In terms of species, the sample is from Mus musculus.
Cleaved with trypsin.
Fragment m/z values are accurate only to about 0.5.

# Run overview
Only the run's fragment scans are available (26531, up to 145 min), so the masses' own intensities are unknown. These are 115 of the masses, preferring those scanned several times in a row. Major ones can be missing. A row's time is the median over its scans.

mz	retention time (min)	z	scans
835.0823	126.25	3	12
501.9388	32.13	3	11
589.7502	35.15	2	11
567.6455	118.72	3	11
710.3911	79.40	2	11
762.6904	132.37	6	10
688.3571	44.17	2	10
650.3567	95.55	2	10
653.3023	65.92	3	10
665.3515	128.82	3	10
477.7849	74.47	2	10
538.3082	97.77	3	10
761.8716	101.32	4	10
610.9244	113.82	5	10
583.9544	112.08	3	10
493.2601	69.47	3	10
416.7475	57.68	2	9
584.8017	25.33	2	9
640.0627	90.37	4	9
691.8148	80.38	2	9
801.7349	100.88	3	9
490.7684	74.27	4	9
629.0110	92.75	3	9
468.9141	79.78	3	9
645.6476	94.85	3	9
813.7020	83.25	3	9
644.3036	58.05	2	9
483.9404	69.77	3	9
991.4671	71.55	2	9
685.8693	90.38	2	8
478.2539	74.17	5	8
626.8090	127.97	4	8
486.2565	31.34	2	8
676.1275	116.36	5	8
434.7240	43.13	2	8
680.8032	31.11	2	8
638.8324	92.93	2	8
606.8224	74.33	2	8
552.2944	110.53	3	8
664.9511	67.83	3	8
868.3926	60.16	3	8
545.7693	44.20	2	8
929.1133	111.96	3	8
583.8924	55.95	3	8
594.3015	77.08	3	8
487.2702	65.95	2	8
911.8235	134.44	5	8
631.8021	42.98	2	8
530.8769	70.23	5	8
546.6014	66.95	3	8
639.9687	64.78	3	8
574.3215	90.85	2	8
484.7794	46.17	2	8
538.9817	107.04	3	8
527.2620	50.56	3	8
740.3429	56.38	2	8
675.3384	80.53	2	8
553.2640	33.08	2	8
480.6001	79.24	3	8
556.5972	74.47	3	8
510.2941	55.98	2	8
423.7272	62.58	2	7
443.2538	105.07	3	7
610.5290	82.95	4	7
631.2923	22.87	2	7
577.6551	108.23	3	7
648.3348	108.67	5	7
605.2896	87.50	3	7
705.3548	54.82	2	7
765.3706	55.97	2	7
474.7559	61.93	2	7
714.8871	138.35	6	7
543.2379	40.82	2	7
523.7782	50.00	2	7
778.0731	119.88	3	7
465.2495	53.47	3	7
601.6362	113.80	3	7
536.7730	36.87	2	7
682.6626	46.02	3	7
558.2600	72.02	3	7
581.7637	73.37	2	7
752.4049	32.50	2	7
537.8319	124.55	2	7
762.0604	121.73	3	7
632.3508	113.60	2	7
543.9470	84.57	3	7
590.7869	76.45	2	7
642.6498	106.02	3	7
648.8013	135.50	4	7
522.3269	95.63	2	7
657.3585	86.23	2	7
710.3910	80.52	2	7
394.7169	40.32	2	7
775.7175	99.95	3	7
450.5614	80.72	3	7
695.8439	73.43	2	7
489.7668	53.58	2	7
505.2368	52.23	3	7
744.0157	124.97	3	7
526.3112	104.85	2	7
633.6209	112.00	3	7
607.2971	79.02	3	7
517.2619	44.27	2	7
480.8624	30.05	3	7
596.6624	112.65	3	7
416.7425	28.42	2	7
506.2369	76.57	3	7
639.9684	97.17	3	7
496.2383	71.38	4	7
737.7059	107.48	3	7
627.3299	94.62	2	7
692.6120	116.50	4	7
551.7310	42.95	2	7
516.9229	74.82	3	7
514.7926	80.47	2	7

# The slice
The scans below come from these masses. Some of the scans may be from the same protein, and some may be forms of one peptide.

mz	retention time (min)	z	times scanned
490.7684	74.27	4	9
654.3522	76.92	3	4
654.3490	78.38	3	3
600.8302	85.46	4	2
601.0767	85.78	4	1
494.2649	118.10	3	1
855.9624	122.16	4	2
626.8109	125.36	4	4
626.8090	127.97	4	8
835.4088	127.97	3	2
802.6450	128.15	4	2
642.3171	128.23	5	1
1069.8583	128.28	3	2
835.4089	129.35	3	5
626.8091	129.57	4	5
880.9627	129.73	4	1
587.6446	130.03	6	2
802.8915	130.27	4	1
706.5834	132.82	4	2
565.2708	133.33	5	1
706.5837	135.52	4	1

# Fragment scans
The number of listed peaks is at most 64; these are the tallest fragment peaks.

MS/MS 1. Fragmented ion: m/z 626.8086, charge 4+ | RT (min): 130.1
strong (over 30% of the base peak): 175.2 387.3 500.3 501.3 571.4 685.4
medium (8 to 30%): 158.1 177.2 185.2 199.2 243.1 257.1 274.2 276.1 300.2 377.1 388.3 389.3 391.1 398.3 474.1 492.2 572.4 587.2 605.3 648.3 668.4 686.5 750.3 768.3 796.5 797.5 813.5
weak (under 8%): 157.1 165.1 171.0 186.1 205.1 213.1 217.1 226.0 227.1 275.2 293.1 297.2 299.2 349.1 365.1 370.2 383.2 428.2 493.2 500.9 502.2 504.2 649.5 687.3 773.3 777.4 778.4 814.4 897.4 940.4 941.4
Assignment: TN(+0.98)C(+57.02)DLYEKLGEYGFQNAILVR (high, 98%)
Source protein: Albumin (Alb, P07724)
Ion assignments: 387.3 y3+; 500.3 y4+; 685.4 y6+; 175.2 y1+; 571.4 y5+; 686.5 y6+ isotope; 796.5 y7-NH3+; 274.2 y2+; 388.3 y3+ isotope; 572.4 y5+ isotope; 668.4 y6-NH3+; 813.5 y7+; 492.2 b4+; 605.3 b5+; 587.2 b5-H2O+; 797.5 y7-NH3+ isotope; 257.1 y2-NH3+; 158.1 y1-NH3+; 377.1 b3+; 750.3 b6-H2O+; 474.1 b4-H2O+; 768.3 b6+; 199.2 b2-H2O+; 897.4 b7+; 349.1 a3+; 370.2 y3-NH3+; 493.2 b4+ isotope; 814.4 y7+ isotope; 157.1 y1-H2O+; 217.1 b2+

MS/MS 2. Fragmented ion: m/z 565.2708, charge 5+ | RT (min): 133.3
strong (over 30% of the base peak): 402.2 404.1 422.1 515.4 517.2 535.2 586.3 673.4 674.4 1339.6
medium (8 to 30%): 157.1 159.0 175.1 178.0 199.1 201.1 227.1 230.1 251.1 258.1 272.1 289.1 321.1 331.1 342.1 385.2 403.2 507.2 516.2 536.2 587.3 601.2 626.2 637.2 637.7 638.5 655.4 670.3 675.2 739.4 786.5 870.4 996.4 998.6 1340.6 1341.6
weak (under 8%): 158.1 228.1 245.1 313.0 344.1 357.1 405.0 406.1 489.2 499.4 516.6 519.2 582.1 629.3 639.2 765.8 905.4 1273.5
Assignment: C(+57.02)C(+57.02)TLPEDQRLPC(+57.02)VEDYLSAILNR (high, 99%)
Source protein: Albumin (Alb, P07724)
Ion assignments: 673.4 y6+; 402.2 y3+; 515.4 y4+; 422.1 b3+; 586.3 y5+; 404.1 b3-H2O+; 674.4 y6+ isotope; 535.2 b4+; 517.2 b4-H2O+; 321.1 b2+; 289.1 y2+; 403.2 y3+ isotope; 272.1 y2-NH3+; 175.1 y1+; 258.1 y4++; 536.2 b4+ isotope; 587.3 y5+ isotope; 786.5 y7+; 385.2 y3-NH3+; 516.2 y4+ isotope; 507.2 a4+; 637.2 b10++; 655.4 y6-H2O+; 157.1 y1-H2O+; 405.0 b3-H2O+ isotope; 765.8 b12++; 1273.5 b10+

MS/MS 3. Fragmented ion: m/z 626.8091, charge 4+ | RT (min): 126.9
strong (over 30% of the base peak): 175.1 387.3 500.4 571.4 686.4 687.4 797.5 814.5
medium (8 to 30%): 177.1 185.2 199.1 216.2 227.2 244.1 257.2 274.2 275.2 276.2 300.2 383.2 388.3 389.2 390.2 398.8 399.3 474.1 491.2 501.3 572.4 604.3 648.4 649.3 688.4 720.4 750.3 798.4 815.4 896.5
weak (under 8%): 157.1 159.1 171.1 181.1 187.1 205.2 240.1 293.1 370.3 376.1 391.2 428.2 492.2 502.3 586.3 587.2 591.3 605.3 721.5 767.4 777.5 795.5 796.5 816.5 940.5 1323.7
The same precursor as scan 1, but 3 min earlier. A modification may sit on another residue here, which would move the fragments between the two sites. Recurring here: scan 1's y1+, y2+, y3+, y4+ and y5+.
Assignment: TNC(+57.02)DLYEKLGEYGFQN(+0.98)AILVR (fairly high, 95%)
Source protein: Albumin (Alb, P07724)
Ion assignments: 387.3 y3+; 686.4 y6+; 500.4 y4+; 571.4 y5+; 687.4 y6+ isotope; 175.1 y1+; 814.5 y7+; 797.5 y7-NH3+; 274.2 y2+; 501.3 y4+ isotope; 572.4 y5+ isotope; 216.2 b2+; 388.3 y3+ isotope; 815.4 y7+ isotope; 798.4 y7-NH3+ isotope; 491.2 b4+; 604.3 b5+; 474.1 b4-NH3+; 750.3 b6-NH3+; 257.2 y2-NH3+; 199.1 b2-NH3+; 896.5 b7+; 586.3 b5-H2O+; 376.1 b3+; 767.4 b6+; 370.3 y3-NH3+; 492.2 b4+ isotope; 591.3 y10++; 157.1 y1-H2O+; 1323.7 b11+

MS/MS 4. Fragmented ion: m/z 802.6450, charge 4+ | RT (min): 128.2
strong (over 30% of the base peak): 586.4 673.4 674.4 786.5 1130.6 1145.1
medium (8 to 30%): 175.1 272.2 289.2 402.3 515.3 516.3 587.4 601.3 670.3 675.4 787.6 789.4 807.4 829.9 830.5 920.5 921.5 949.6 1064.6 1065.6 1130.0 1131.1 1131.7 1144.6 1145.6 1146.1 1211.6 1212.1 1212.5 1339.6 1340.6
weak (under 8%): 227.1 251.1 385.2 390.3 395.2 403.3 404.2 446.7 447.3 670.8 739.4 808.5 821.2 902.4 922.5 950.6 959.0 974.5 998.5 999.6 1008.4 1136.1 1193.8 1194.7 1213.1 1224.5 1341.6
Against scan 2, this peptide measures about 385.23 Da heavier. The peaks in common include that scan's y1+, y2+, y3+, y4+, y5+, y6+ and y7+. Moved by the same mass, divided by the ion's charge: scan 2's b3+ to 807.4 (b7+ here), b4+ to 920.5 (b8+ here), b10++ to 829.9 (b14++ here).
Assignment: VGTKC(+57.02)C(+57.02)TLPEDQRLPC(+57.02)VEDYLSAILNR (high, 99%)
Source protein: Albumin (Alb, P07724)
Ion assignments: 673.4 y6+; 674.4 y6+ isotope; 586.4 y5+; 786.5 y7+; 515.3 y4+; 402.3 y3+; 920.5 b8+; 1144.6 y19++; 1130.0 b19++; 787.6 y7+ isotope; 949.6 y8+; 921.5 b8+ isotope; 807.4 b7+; 1064.6 y9+; 587.4 y5+ isotope; 289.2 y2+; 175.1 y1+; 516.3 y4+ isotope; 829.9 b14++; 272.2 y2-NH3+; 1211.6 b20++; 1065.6 y9+ isotope; 789.4 b7-H2O+; 950.6 y8+ isotope; 404.2 b7++; 403.3 y3+ isotope; 1193.8 y10+; 808.5 b7+ isotope; 385.2 y3-NH3+; 1194.7 y10+ isotope; 902.4 b8-H2O+

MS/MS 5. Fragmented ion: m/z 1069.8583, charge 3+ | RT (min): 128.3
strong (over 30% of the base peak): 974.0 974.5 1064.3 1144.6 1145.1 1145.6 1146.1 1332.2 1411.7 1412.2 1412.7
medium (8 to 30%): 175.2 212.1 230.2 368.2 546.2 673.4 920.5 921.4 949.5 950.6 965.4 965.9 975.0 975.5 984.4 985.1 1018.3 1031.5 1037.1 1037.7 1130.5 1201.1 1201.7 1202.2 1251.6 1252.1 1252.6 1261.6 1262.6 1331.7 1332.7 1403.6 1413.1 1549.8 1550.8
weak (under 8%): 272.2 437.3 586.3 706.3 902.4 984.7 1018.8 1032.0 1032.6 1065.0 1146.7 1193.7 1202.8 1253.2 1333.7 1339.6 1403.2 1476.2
Same neutral mass as scan 4, at another charge and at about the same time. Shared peaks include that scan's b8+, b19++, y1+, y5+, y6+, y8+, y10+ and y19++.
Assignment: VGTKC(+57.02)C(+57.02)TLPEDQRLPC(+57.02)VEDYLSAILNR (high, 99%)
Source protein: Albumin (Alb, P07724)
Ion assignments: 1144.6 y19++; 1412.2 y23++; 974.0 y16++; 920.5 b8+; 1252.1 y21++; 949.5 y8+; 230.2 a3+; 1549.8 y13+; 984.4 y24+++; 1037.1 y26+++; 1331.7 y22++; 1550.8 y13+ isotope; 546.2 b5+; 1201.1 y20++; 921.4 b8+ isotope; 950.6 y8+ isotope; 368.2 b4-H2O+; 673.4 y6+; 1261.6 b11+; 965.4 y16-NH3++ or y16-H2O++; 175.2 y1+; 1403.6 b24++; 1031.5 y17++; 1262.6 b11+ isotope; 1130.5 b19++; 902.4 b8-H2O+; 1193.7 y10+; 586.3 y5+; 706.3 b6+; 1476.2 y24++; 272.2 y2-NH3+

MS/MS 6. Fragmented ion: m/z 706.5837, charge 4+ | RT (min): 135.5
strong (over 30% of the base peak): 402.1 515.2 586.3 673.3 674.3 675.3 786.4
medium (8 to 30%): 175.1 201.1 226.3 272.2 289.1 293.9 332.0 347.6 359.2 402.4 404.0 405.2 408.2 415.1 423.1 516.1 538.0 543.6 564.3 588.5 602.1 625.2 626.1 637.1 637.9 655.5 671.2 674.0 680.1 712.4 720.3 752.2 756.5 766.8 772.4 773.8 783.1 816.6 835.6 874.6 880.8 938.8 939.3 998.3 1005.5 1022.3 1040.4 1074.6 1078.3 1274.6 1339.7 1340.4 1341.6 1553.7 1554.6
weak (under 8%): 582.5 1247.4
Assignment: C(+57.02)C(+57.02)TLPEDQ(+0.98)RLPC(+57.02)VEDYLSAILNR (low, 45%) or C(+57.02)C(+57.02)TLPEDQR(+0.98)LPC(+57.02)VEDYLSAILNR (low, 40%) or another sequence or form (very low, 15%)
Localization is not certain.
Source protein: Albumin (Alb, P07724)
Ion assignments (first sequence): 673.3 y6+; 786.4 y7+; 586.3 y5+; 515.2 y4+; 402.1 y3+; 175.1 y1+; 289.1 y2+; 404.0 b3-H2O+; 637.9 b10++ or y11-H2O++; 516.1 y4+ isotope; 880.8 b14++; 1274.6 b10+ or y11-H2O+

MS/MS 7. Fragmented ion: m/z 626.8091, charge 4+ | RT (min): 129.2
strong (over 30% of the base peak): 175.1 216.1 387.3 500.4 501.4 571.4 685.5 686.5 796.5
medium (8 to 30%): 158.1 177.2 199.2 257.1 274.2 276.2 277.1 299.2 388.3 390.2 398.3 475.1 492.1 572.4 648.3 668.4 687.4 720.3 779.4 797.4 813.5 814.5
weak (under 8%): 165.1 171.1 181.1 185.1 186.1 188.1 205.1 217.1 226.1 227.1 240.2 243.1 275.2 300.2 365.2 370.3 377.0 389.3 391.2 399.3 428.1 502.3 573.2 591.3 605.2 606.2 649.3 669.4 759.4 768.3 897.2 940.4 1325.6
Same precursor as scan 3, but 2 min later. A modification may sit on another residue here, which would move the fragments between the two sites. The peaks in common include that scan's y1+, y2+, y3+, y4+, y5+ and y10++.
Assignment: TN(+0.98)C(+57.02)DLYEKLGEYGFQNAILVR (fairly high, 95%)
Source protein: Albumin (Alb, P07724)
Ion assignments: 387.3 y3+; 500.4 y4+; 685.5 y6+; 571.4 y5+; 175.1 y1+; 501.4 y4+ isotope; 686.5 y6+ isotope; 796.5 y7-NH3+; 274.2 y2+; 388.3 y3+ isotope; 813.5 y7+; 572.4 y5+ isotope; 492.1 b4+; 797.4 y7-NH3+ isotope; 668.4 y6-NH3+; 158.1 y1-NH3+; 475.1 b4-NH3+; 814.5 y7+ isotope; 257.1 y2-NH3+; 370.3 y3-NH3+; 897.2 b7+; 768.3 b6+; 591.3 y10++; 605.2 b5+; 377.0 b3+; 669.4 y6-NH3+ isotope; 217.1 b2+

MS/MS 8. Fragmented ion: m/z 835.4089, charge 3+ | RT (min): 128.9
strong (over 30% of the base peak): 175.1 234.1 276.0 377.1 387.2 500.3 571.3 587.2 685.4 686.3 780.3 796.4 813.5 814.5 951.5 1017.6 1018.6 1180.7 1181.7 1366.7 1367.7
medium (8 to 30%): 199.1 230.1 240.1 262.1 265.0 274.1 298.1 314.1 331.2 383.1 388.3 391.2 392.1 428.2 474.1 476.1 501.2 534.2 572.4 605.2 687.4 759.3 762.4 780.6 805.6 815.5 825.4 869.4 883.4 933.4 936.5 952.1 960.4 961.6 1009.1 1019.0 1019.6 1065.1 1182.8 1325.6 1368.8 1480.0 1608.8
Same neutral mass as scan 1, in a different charge state. Recurring here: that scan's b5+, y1+, y2+, y3+, y4+, y5+, y6+ and y7+.
Assignment: TN(+0.98)C(+57.02)DLYEKLGEYGFQNAILVR (medium, 80%) or TNC(+57.02)DLYEKLGEYGFQN(+0.98)AILVR (very low, 10%)
Localization is not certain.
Source protein: Albumin (Alb, P07724)
Ion assignments (first sequence): 1017.6 y9+; 1366.7 y12+; 813.5 y7+; 685.4 y6+; 1018.6 y9+ isotope; 1180.7 y10+; 387.2 y3+; 1367.7 y12+ isotope; 571.3 y5+; 1181.7 y10+ isotope; 175.1 y1+; 500.3 y4+; 377.1 b3+; 587.2 b5-H2O+; 474.1 b4-H2O+; 960.4 y8+; 869.4 y15++ or a7+; 199.1 b2-H2O+; 274.1 y2+; 388.3 y3+ isotope; 605.2 b5+

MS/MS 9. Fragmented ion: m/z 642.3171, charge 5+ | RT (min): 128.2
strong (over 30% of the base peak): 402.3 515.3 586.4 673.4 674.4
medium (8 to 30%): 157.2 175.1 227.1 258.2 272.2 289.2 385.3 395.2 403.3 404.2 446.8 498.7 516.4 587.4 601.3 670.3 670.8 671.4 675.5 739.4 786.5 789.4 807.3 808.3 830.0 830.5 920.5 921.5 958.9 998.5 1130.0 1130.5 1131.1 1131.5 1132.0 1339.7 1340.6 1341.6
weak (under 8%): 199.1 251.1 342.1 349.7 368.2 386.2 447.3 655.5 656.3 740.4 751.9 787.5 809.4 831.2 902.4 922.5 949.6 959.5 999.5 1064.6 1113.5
Same neutral mass as scan 4, in a different charge state and at about the same time. The peaks in common include that scan's y2+, y3+, y4+, y5+, y6+, y7+, y8+ and y9+.
Assignment: VGTKC(+57.02)C(+57.02)TLPEDQRLPC(+57.02)VEDYLSAILNR (high, 99%)
Source protein: Albumin (Alb, P07724)
Ion assignments: 673.4 y6+; 402.3 y3+; 515.3 y4+; 674.4 y6+ isotope; 586.4 y5+; 920.5 b8+; 1130.0 b19++; 516.4 y4+ isotope; 403.3 y3+ isotope; 807.3 b7+; 786.5 y7+; 289.2 y2+; 587.4 y5+ isotope; 175.1 y1+; 921.5 b8+ isotope; 258.2 b3+; 272.2 y2-NH3+; 385.3 y3-NH3+; 157.2 b2+; 789.4 b7-H2O+; 808.3 b7+ isotope; 830.0 b14++; 958.9 b16++; 787.5 y7+ isotope; 949.6 y8+; 655.5 y6-H2O+; 902.4 b8-H2O+; 1064.6 y9+

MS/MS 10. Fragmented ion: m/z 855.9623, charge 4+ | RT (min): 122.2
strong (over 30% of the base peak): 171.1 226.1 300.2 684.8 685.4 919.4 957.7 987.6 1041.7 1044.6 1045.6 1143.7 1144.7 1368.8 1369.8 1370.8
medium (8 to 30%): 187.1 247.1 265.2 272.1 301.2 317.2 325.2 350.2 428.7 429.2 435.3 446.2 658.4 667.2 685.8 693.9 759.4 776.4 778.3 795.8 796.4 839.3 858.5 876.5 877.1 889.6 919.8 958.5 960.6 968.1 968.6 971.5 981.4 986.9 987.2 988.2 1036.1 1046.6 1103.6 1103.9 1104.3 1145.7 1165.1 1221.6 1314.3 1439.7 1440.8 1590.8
Assignment: LGEYGFQNAILVRYTQKAPQVSTPTLVEAAR (high, 99%)
Source protein: Albumin (Alb, P07724)
Ion assignments: 1368.8 y13+; 1044.6 y10+; 300.2 b3+; 171.1 b2+; 1045.6 y10+ isotope; 1041.7 y28+++; 1143.7 y11+; 957.7 y9+; 684.8 y13++; 1103.6 y30+++; 1165.1 y21++; 428.7 y8++; 446.2 y4+; 658.4 y6+; 759.4 y7+; 435.3 a4+; 1221.6 y22++; 272.1 a3+; 317.2 y3+; 429.2 y4-NH3+; 667.2 b6+; 958.5 y9+ isotope; 1439.7 y14+; 876.5 y24+++; 968.1 y26+++; 1440.8 y14+ isotope; 778.3 b7-NH3+

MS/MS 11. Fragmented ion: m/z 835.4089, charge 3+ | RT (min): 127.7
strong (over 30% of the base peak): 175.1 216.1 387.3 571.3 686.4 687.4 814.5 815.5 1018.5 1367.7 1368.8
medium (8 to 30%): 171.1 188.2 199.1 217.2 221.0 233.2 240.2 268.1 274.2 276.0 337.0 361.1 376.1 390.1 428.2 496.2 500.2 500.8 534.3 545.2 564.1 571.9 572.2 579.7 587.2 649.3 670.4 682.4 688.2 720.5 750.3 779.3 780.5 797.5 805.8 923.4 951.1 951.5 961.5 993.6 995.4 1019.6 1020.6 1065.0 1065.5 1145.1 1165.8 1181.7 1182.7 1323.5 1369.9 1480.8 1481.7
The same neutral mass as scan 1, in a different charge state, but 2 min earlier. A modification may sit on another residue here, which would move the fragments between the two sites. Recurring here: that scan's y1+, y2+, y3+, y4+ and y5+.
Assignment: TNC(+57.02)DLYEKLGEYGFQN(+0.98)AILVR (high, 98%)
Source protein: Albumin (Alb, P07724)
Ion assignments: 686.4 y6+; 571.3 y5+; 1367.7 y12+; 1018.5 y9+; 814.5 y7+; 175.1 y1+; 216.1 b2+; 687.4 y6+ isotope; 1368.8 y12+ isotope; 387.3 y3+; 1480.8 y13+; 1181.7 y10+; 1481.7 y13+ isotope; 951.5 y16++; 961.5 y8+; 199.1 b2-NH3+; 587.2 b5-NH3+; 1019.6 y9+ isotope; 1065.5 y18++; 500.2 y4+; 188.2 a2+; 1323.5 b11+; 1145.1 y19++; 274.2 y2+; 376.1 b3+; 750.3 b6-NH3+; 1165.8 b20++

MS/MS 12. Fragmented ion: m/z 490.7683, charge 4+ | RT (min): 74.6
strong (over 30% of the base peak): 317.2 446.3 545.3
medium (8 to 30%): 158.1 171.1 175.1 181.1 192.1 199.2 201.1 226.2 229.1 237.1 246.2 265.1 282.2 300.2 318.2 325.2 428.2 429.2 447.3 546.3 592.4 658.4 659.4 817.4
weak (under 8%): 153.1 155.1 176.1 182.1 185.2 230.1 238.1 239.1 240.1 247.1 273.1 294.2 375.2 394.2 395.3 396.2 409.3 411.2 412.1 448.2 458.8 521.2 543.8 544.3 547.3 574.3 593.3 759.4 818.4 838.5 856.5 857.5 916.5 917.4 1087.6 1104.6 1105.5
Relative to scan 10, this peptide measures about 1460.78 Da lighter. Recurring here: that scan's y3+, y4+, y6+ and y7+.
Assignment: YTQKAPQVSTPTLVEAAR (high, 99%)
Source protein: Albumin (Alb, P07724)
Ion assignments: 446.3 y4+; 545.3 y5+; 317.2 y3+; 175.1 y1+; 447.3 y4+ isotope; 658.4 y6+; 546.3 y5+ isotope; 229.1 y2-NH3+; 237.1 a2+; 592.4 b5+; 428.2 y4-H2O+; 246.2 y2+; 300.2 y3-NH3+; 158.1 y1-NH3+; 659.4 y6+ isotope; 265.1 b2+; 817.4 b7+; 1104.6 b10+; 1105.5 b10+ isotope; 916.5 b8+; 593.3 b5+ isotope; 409.3 b7++; 759.4 y7+; 838.5 y8-H2O+; 818.4 b7+ isotope; 521.2 b4+; 375.2 b3-H2O+; 458.8 b8++; 273.1 y5++; 543.8 b10-H2O++; 1087.6 b10-NH3+; 574.3 b5-H2O+; 856.5 y8+

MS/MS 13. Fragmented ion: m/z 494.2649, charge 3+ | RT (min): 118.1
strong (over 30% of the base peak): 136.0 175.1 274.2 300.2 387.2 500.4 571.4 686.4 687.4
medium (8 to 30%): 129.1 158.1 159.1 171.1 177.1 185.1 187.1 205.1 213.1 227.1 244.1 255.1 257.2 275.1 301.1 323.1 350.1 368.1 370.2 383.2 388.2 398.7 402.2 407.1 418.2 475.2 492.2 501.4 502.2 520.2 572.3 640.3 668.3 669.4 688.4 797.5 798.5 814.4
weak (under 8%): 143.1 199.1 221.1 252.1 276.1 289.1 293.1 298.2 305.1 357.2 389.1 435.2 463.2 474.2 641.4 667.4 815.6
Relative to scan 11, this peptide measures about 1023.43 Da lighter. Recurring here: scan 11's y1+, y2+, y3+, y4+, y5+, y6+ and y7+. Shifted by that mass: scan 11's b11+ to 300.2 (b3+ here).
Assignment: LGEYGFQN(+0.98)AILVR (fairly high, 90%)
Source protein: Albumin (Alb, P07724)
Ion assignments: 686.4 y6+; 387.2 y3+; 500.4 y4+; 687.4 y6+ isotope; 175.1 y1+; 571.4 y5+; 300.2 b3+; 274.2 y2+; 136.0 immonium Y; 388.2 y3+ isotope; 501.4 y4+ isotope; 797.5 y7-NH3+; 171.1 b2+; 572.3 y5+ isotope; 520.2 b5+; 370.2 y3-NH3+; 492.2 a5+; 798.5 y7-NH3+ isotope; 669.4 y6-NH3+; 814.4 y7+; 158.1 y1-NH3+; 667.4 b6+; 435.2 a4+; 143.1 a2+; 463.2 b4+

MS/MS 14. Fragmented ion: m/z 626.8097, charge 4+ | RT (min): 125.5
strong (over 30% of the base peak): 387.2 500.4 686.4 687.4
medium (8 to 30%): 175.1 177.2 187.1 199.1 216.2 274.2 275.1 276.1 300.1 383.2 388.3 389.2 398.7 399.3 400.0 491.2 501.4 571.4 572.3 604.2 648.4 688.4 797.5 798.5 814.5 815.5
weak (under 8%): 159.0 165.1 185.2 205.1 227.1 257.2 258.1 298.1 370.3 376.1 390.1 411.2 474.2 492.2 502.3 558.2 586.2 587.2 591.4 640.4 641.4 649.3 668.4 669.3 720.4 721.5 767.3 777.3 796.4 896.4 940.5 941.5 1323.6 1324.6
The same precursor as scan 3. Shared peaks include scan 3's y1+, y2+, y3+, y4+, y5+, y6+, y7+ and y10++.
Assignment: TNC(+57.02)DLYEKLGEYGFQN(+0.98)AILVR (fairly high, 95%)
Source protein: Albumin (Alb, P07724)
Ion assignments: 686.4 y6+; 500.4 y4+; 387.2 y3+; 687.4 y6+ isotope; 814.5 y7+; 797.5 y7-NH3+; 571.4 y5+; 175.1 y1+; 274.2 y2+; 501.4 y4+ isotope; 216.2 b2+; 798.5 y7-NH3+ isotope; 815.5 y7+ isotope; 491.2 b4+; 388.3 y3+ isotope; 572.3 y5+ isotope; 199.1 b2-NH3+; 604.2 b5+; 376.1 b3+; 896.4 b7+; 669.3 y6-NH3+; 767.3 b6+; 257.2 y2-NH3+; 474.2 b4-NH3+; 668.4 y6-H2O+; 1323.6 b11+; 591.4 y10++; 587.2 b5-NH3+; 492.2 b4+ isotope; 586.2 b5-H2O+; 370.3 y3-NH3+

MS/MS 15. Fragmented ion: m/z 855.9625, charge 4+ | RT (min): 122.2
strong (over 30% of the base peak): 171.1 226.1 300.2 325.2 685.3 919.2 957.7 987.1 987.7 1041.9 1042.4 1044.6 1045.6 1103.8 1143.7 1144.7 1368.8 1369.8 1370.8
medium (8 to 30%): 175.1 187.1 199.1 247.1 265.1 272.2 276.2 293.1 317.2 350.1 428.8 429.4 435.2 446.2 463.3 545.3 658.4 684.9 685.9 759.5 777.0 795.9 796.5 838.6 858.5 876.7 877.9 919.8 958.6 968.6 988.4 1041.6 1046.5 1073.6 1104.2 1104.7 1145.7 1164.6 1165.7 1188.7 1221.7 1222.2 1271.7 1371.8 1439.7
The same precursor as scan 10 and at about the same time. Shared peaks include scan 10's y10+, y11+, y13+, y13++, y14+, y21++, y22++ and y28+++.
Assignment: LGEYGFQNAILVRYTQKAPQVSTPTLVEAAR (high, 99%)
Source protein: Albumin (Alb, P07724)
Ion assignments: 171.1 b2+; 300.2 b3+; 1368.8 y13+; 1044.6 y10+; 1045.6 y10+ isotope; 987.1 y27+++; 1143.7 y11+; 957.7 y9+; 1144.7 y11+ isotope; 684.9 y13++; 1041.6 y28+++; 428.8 y8++; 958.6 y9+ isotope; 759.5 y7+; 545.3 y5+; 272.2 a3+; 658.4 y6+; 446.2 y4+; 435.2 a4+; 317.2 y3+; 838.6 y8-H2O+ or y23+++; 1271.7 y12+; 175.1 y1+; 777.0 y21+++; 1439.7 y14+; 1221.7 y22++; 1164.6 y21++; 1188.7 b11-H2O+; 463.3 b4+

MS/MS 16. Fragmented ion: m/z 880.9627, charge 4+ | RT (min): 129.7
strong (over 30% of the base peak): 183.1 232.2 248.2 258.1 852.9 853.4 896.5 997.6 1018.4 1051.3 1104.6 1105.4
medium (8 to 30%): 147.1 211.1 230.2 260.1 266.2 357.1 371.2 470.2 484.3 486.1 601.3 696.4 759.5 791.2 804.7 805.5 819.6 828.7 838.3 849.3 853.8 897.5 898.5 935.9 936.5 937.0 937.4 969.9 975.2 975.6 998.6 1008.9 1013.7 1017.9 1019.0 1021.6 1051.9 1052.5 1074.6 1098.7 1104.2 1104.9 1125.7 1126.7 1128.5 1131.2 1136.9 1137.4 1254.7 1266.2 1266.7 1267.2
Assignment: LPC(+57.02)VEDYLSAILNRVC(+57.02)LLHEKTPVSEHVTK (high, 99%)
Source protein: Albumin (Alb, P07724)
Ion assignments: 1051.3 y27+++; 1018.4 y26+++; 896.5 y8+; 183.1 a2+; 248.2 y2+; 1104.6 y28+++; 997.6 y9+; 897.5 y8+ isotope; 371.2 b3+; 230.2 y2-H2O+; 211.1 b2+; 998.6 y9+ isotope; 1125.7 y10+; 1266.2 y22++; 484.3 y4+; 1136.9 y29+++; 1254.7 y11+; 1126.7 y10+ isotope; 975.2 y25+++; 147.1 y1+; 470.2 b4+; 1074.6 y18++; 696.4 y12++ or b6-H2O+

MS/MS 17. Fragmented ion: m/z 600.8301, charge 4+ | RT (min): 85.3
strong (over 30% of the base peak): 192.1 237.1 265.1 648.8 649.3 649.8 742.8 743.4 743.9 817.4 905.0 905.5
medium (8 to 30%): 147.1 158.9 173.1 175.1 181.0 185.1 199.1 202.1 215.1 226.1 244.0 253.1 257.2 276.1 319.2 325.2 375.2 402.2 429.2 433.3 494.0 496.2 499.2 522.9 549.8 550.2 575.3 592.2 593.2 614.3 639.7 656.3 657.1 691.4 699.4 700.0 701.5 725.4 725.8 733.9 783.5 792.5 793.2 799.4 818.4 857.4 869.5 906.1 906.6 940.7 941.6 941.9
Against scan 12, the neutral mass is about 440.25 Da heavier. Shared peaks include that scan's b2+, b7+ and y1+.
Assignment: YTQKAPQVSTPTLVEAARNLGR (high, 99%)
Source protein: Albumin (Alb, P07724)
Ion assignments: 648.8 y12++; 743.4 y14++; 905.0 y17++; 237.1 a2+; 817.4 b7+; 265.1 b2+; 792.5 y15++; 175.1 y1+; 699.4 y13++ or b13-H2O++; 575.3 b5-NH3+; 375.2 b3-H2O+; 818.4 b7+ isotope; 215.1 y2-NH3+; 799.4 b7-H2O+; 940.7 y18++

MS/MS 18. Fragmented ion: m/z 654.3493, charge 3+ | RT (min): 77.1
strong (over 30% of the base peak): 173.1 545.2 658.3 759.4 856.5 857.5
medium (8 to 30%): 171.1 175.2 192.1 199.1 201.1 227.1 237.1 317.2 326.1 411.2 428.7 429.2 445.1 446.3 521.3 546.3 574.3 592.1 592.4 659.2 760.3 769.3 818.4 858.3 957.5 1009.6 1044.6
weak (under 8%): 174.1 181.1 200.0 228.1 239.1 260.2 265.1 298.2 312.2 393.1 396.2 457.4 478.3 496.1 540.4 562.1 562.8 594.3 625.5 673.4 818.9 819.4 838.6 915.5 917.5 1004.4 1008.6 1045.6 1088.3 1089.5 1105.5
Against scan 12, this peptide measures about 0.98 Da heavier. Recurring here: scan 12's b5+, y1+, y3+, y4+, y5+, y6+, y7+ and y8+.
Assignment: YTQKAPQ(+0.98)VSTPTLVEAAR (fairly high, 95%)
Source protein: Albumin (Alb, P07724)
Ion assignments: 856.5 y8+; 857.5 y8+ isotope; 658.3 y6+; 545.2 y5+; 759.4 y7+; 428.7 y8++; 446.3 y4+; 659.2 y6+ isotope; 818.4 b7+; 175.2 y1+; 237.1 a2+; 546.3 y5+ isotope; 760.3 y7+ isotope; 574.3 b5-H2O+; 592.4 b5+; 1044.6 y10+; 521.3 b4+; 957.5 y9+; 317.2 y3+; 1105.5 b10+; 393.1 b3+; 265.1 b2+; 917.5 b8+; 1004.4 b9+; 1045.6 y10+ isotope; 838.6 y8-H2O+

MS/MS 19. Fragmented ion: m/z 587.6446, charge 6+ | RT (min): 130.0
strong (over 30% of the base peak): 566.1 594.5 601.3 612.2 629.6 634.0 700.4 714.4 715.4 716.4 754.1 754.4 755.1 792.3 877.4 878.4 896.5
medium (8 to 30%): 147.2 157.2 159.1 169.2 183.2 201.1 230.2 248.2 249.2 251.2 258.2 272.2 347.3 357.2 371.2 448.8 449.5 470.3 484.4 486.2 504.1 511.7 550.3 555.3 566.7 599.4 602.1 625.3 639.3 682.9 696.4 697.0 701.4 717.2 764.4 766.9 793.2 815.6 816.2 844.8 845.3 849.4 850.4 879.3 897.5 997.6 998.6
The same neutral mass as scan 16, in a different charge state and at about the same time. The peaks in common include that scan's b3+, b4+, y1+, y2+, y4+, y8+ and y9+.
Assignment: LPC(+57.02)VEDYLSAILNRVC(+57.02)LLHEKTPVSEHVTK (high, 99%)
Source protein: Albumin (Alb, P07724)
Ion assignments: 714.4 b6+; 877.4 b7+; 700.4 y6+; 754.4 y19+++; 896.5 y8+; 715.4 b6+ isotope; 878.4 b7+ isotope; 849.4 a7+; 701.4 y6+ isotope; 696.4 y12++ or b6-H2O+; 248.2 y2+; 897.5 y8+ isotope; 844.8 y22+++; 470.3 b4+; 997.6 y9+; 484.4 y4+; 448.8 y8++; 147.2 y1+; 599.4 b5+; 371.2 b3+; 230.2 y2-H2O+; 347.3 y3+; 998.6 y9+ isotope; 183.2 a2+

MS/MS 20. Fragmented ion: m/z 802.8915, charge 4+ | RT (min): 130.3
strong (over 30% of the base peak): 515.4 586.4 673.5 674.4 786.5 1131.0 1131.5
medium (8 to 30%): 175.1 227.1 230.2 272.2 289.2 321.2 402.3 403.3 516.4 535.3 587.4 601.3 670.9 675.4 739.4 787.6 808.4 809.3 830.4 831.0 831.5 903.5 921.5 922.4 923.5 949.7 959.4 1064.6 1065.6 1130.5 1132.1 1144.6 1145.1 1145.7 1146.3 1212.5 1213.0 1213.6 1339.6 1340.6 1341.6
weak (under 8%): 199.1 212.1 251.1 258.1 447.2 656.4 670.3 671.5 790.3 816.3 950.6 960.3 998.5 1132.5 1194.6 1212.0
Assignment: unknown

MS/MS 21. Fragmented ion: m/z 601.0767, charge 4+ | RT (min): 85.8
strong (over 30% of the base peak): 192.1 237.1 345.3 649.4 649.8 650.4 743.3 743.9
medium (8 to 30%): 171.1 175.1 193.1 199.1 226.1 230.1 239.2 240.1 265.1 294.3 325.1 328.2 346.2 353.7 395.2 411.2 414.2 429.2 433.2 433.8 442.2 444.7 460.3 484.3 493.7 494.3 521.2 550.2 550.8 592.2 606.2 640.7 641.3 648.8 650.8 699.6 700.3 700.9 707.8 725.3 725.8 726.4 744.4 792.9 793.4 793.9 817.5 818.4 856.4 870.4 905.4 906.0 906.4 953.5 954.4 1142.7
Compared with scan 17, this peptide measures about 0.99 Da heavier. The peaks in common include scan 17's b2+, b7+ and y1+.
Assignment: YTQKAPQVSTPTLVEAARN(+0.98)LGR (fairly high, 95%)
Source protein: Albumin (Alb, P07724)
Ion assignments: 649.8 y12++; 345.3 y3+; 743.9 y14++; 237.1 a2+; 265.1 b2+; 793.4 y15++; 906.0 y17++; 175.1 y1+; 817.5 b7+; 460.3 y4+; 442.2 y4-H2O+; 521.2 b4+; 870.4 y8-NH3+; 328.2 y3-NH3+

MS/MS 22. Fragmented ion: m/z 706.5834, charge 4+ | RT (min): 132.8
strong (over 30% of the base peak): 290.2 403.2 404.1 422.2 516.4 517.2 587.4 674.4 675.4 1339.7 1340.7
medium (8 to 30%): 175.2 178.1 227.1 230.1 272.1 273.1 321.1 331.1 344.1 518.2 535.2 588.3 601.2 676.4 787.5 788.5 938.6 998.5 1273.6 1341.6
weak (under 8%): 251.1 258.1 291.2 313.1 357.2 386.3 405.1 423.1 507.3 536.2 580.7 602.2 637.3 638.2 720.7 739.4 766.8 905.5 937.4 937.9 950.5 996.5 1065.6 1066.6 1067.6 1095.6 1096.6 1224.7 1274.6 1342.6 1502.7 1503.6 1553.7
Compared with scan 2, the neutral mass is about 0.99 Da heavier. The peaks in common include that scan's b2+, b3+, b4+, b10+, b10++ and y1+.
Assignment: C(+57.02)C(+57.02)TLPEDQRLPC(+57.02)VEDYLSAILN(+0.98)R (high, 99%)
Source protein: Albumin (Alb, P07724)
Ion assignments: 674.4 y6+; 675.4 y6+ isotope; 290.2 y2+; 422.2 b3+; 516.4 y4+; 587.4 y5+; 404.1 b3-H2O+; 403.2 y3+; 787.5 y7+; 175.2 y1+; 321.1 b2+; 535.2 b4+; 588.3 y5+ isotope; 788.5 y7+ isotope; 272.1 y2-H2O+; 1273.6 b10+; 405.1 b3-H2O+ isotope; 507.3 a4+; 423.1 b3+ isotope; 1066.6 b17-H2O++; 536.2 b4+ isotope; 1274.6 b10+ isotope; 937.4 b15++; 386.3 y3-NH3+; 950.5 y8+; 1065.6 y9+; 637.3 b10++

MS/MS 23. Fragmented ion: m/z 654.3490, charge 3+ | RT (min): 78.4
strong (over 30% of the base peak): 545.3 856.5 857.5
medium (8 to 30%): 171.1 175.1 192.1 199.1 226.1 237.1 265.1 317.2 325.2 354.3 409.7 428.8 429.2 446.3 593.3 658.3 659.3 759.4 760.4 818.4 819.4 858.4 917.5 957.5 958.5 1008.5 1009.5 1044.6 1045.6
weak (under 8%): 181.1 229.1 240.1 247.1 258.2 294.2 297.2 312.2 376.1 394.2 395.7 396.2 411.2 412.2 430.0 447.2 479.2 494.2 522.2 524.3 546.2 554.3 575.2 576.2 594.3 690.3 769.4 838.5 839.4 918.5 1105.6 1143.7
The same precursor as scan 18. A modification may sit on another residue here, which would move the fragments between the two sites. Shared peaks include that scan's y4+, y5+, y6+, y7+, y8+, y8++, y9+ and y10+.
Assignment: YTQ(+0.98)KAPQVSTPTLVEAAR (high, 99%)
Source protein: Albumin (Alb, P07724)
Ion assignments: 856.5 y8+; 857.5 y8+ isotope; 545.3 y5+; 759.4 y7+; 658.3 y6+; 446.3 y4+; 593.3 b5+; 1044.6 y10+; 818.4 b7+; 428.8 y8++; 237.1 a2+; 1045.6 y10+ isotope; 760.4 y7+ isotope; 265.1 b2+; 317.2 y3+; 819.4 b7+ isotope; 409.7 b7++; 175.1 y1+; 957.5 y9+; 917.5 b8+; 659.3 y6+ isotope; 546.2 y5+ isotope; 247.1 b2-H2O+; 594.3 b5+ isotope; 575.2 b5-H2O+; 522.2 b4+; 838.5 y8-H2O+; 376.1 b3-H2O+; 447.2 y4+ isotope; 918.5 b8+ isotope; 394.2 b3+; 1143.7 y11+; 297.2 b5++; 690.3 b6+; 479.2 y9++; 229.1 y2-NH3+; 1105.6 b10+

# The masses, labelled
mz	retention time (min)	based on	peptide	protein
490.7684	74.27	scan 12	YTQKAPQVSTPTLVEAAR	Alb
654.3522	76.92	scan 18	YTQKAPQ(+0.98)VSTPTLVEAAR	Alb
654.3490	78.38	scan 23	YTQ(+0.98)KAPQVSTPTLVEAAR	Alb
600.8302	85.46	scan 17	YTQKAPQVSTPTLVEAARNLGR	Alb
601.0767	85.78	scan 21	YTQKAPQVSTPTLVEAARN(+0.98)LGR	Alb
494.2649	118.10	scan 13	LGEYGFQN(+0.98)AILVR	Alb
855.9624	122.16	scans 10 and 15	LGEYGFQNAILVRYTQKAPQVSTPTLVEAAR	Alb
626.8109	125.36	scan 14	TNC(+57.02)DLYEKLGEYGFQN(+0.98)AILVR	Alb
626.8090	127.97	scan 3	TNC(+57.02)DLYEKLGEYGFQN(+0.98)AILVR	Alb
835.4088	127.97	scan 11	TNC(+57.02)DLYEKLGEYGFQN(+0.98)AILVR	Alb
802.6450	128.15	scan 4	VGTKC(+57.02)C(+57.02)TLPEDQRLPC(+57.02)VEDYLSAILNR	Alb
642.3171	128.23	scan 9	VGTKC(+57.02)C(+57.02)TLPEDQRLPC(+57.02)VEDYLSAILNR	Alb
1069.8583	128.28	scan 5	VGTKC(+57.02)C(+57.02)TLPEDQRLPC(+57.02)VEDYLSAILNR	Alb
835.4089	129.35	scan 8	TN(+0.98)C(+57.02)DLYEKLGEYGFQNAILVR (site uncertain)	Alb
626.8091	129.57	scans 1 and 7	TN(+0.98)C(+57.02)DLYEKLGEYGFQNAILVR	Alb
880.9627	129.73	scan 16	LPC(+57.02)VEDYLSAILNRVC(+57.02)LLHEKTPVSEHVTK	Alb
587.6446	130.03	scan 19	LPC(+57.02)VEDYLSAILNRVC(+57.02)LLHEKTPVSEHVTK	Alb
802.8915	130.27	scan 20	not assigned	-
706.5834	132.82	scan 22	C(+57.02)C(+57.02)TLPEDQRLPC(+57.02)VEDYLSAILN(+0.98)R	Alb
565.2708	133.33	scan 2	C(+57.02)C(+57.02)TLPEDQRLPC(+57.02)VEDYLSAILNR	Alb
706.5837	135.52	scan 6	C(+57.02)C(+57.02)TLPEDQ(+0.98)RLPC(+57.02)VEDYLSAILNR (site uncertain)	Alb

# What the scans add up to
- Scans 1, 2, 3, 4, 5, 6, 7, 8, 9, 10, 11, 12, 13, 14, 15, 16, 17, 18, 19, 21, 22 and 23: 8 peptides of Albumin (Alb, P07724). These scans cover residues 414-499 of its 608 residues.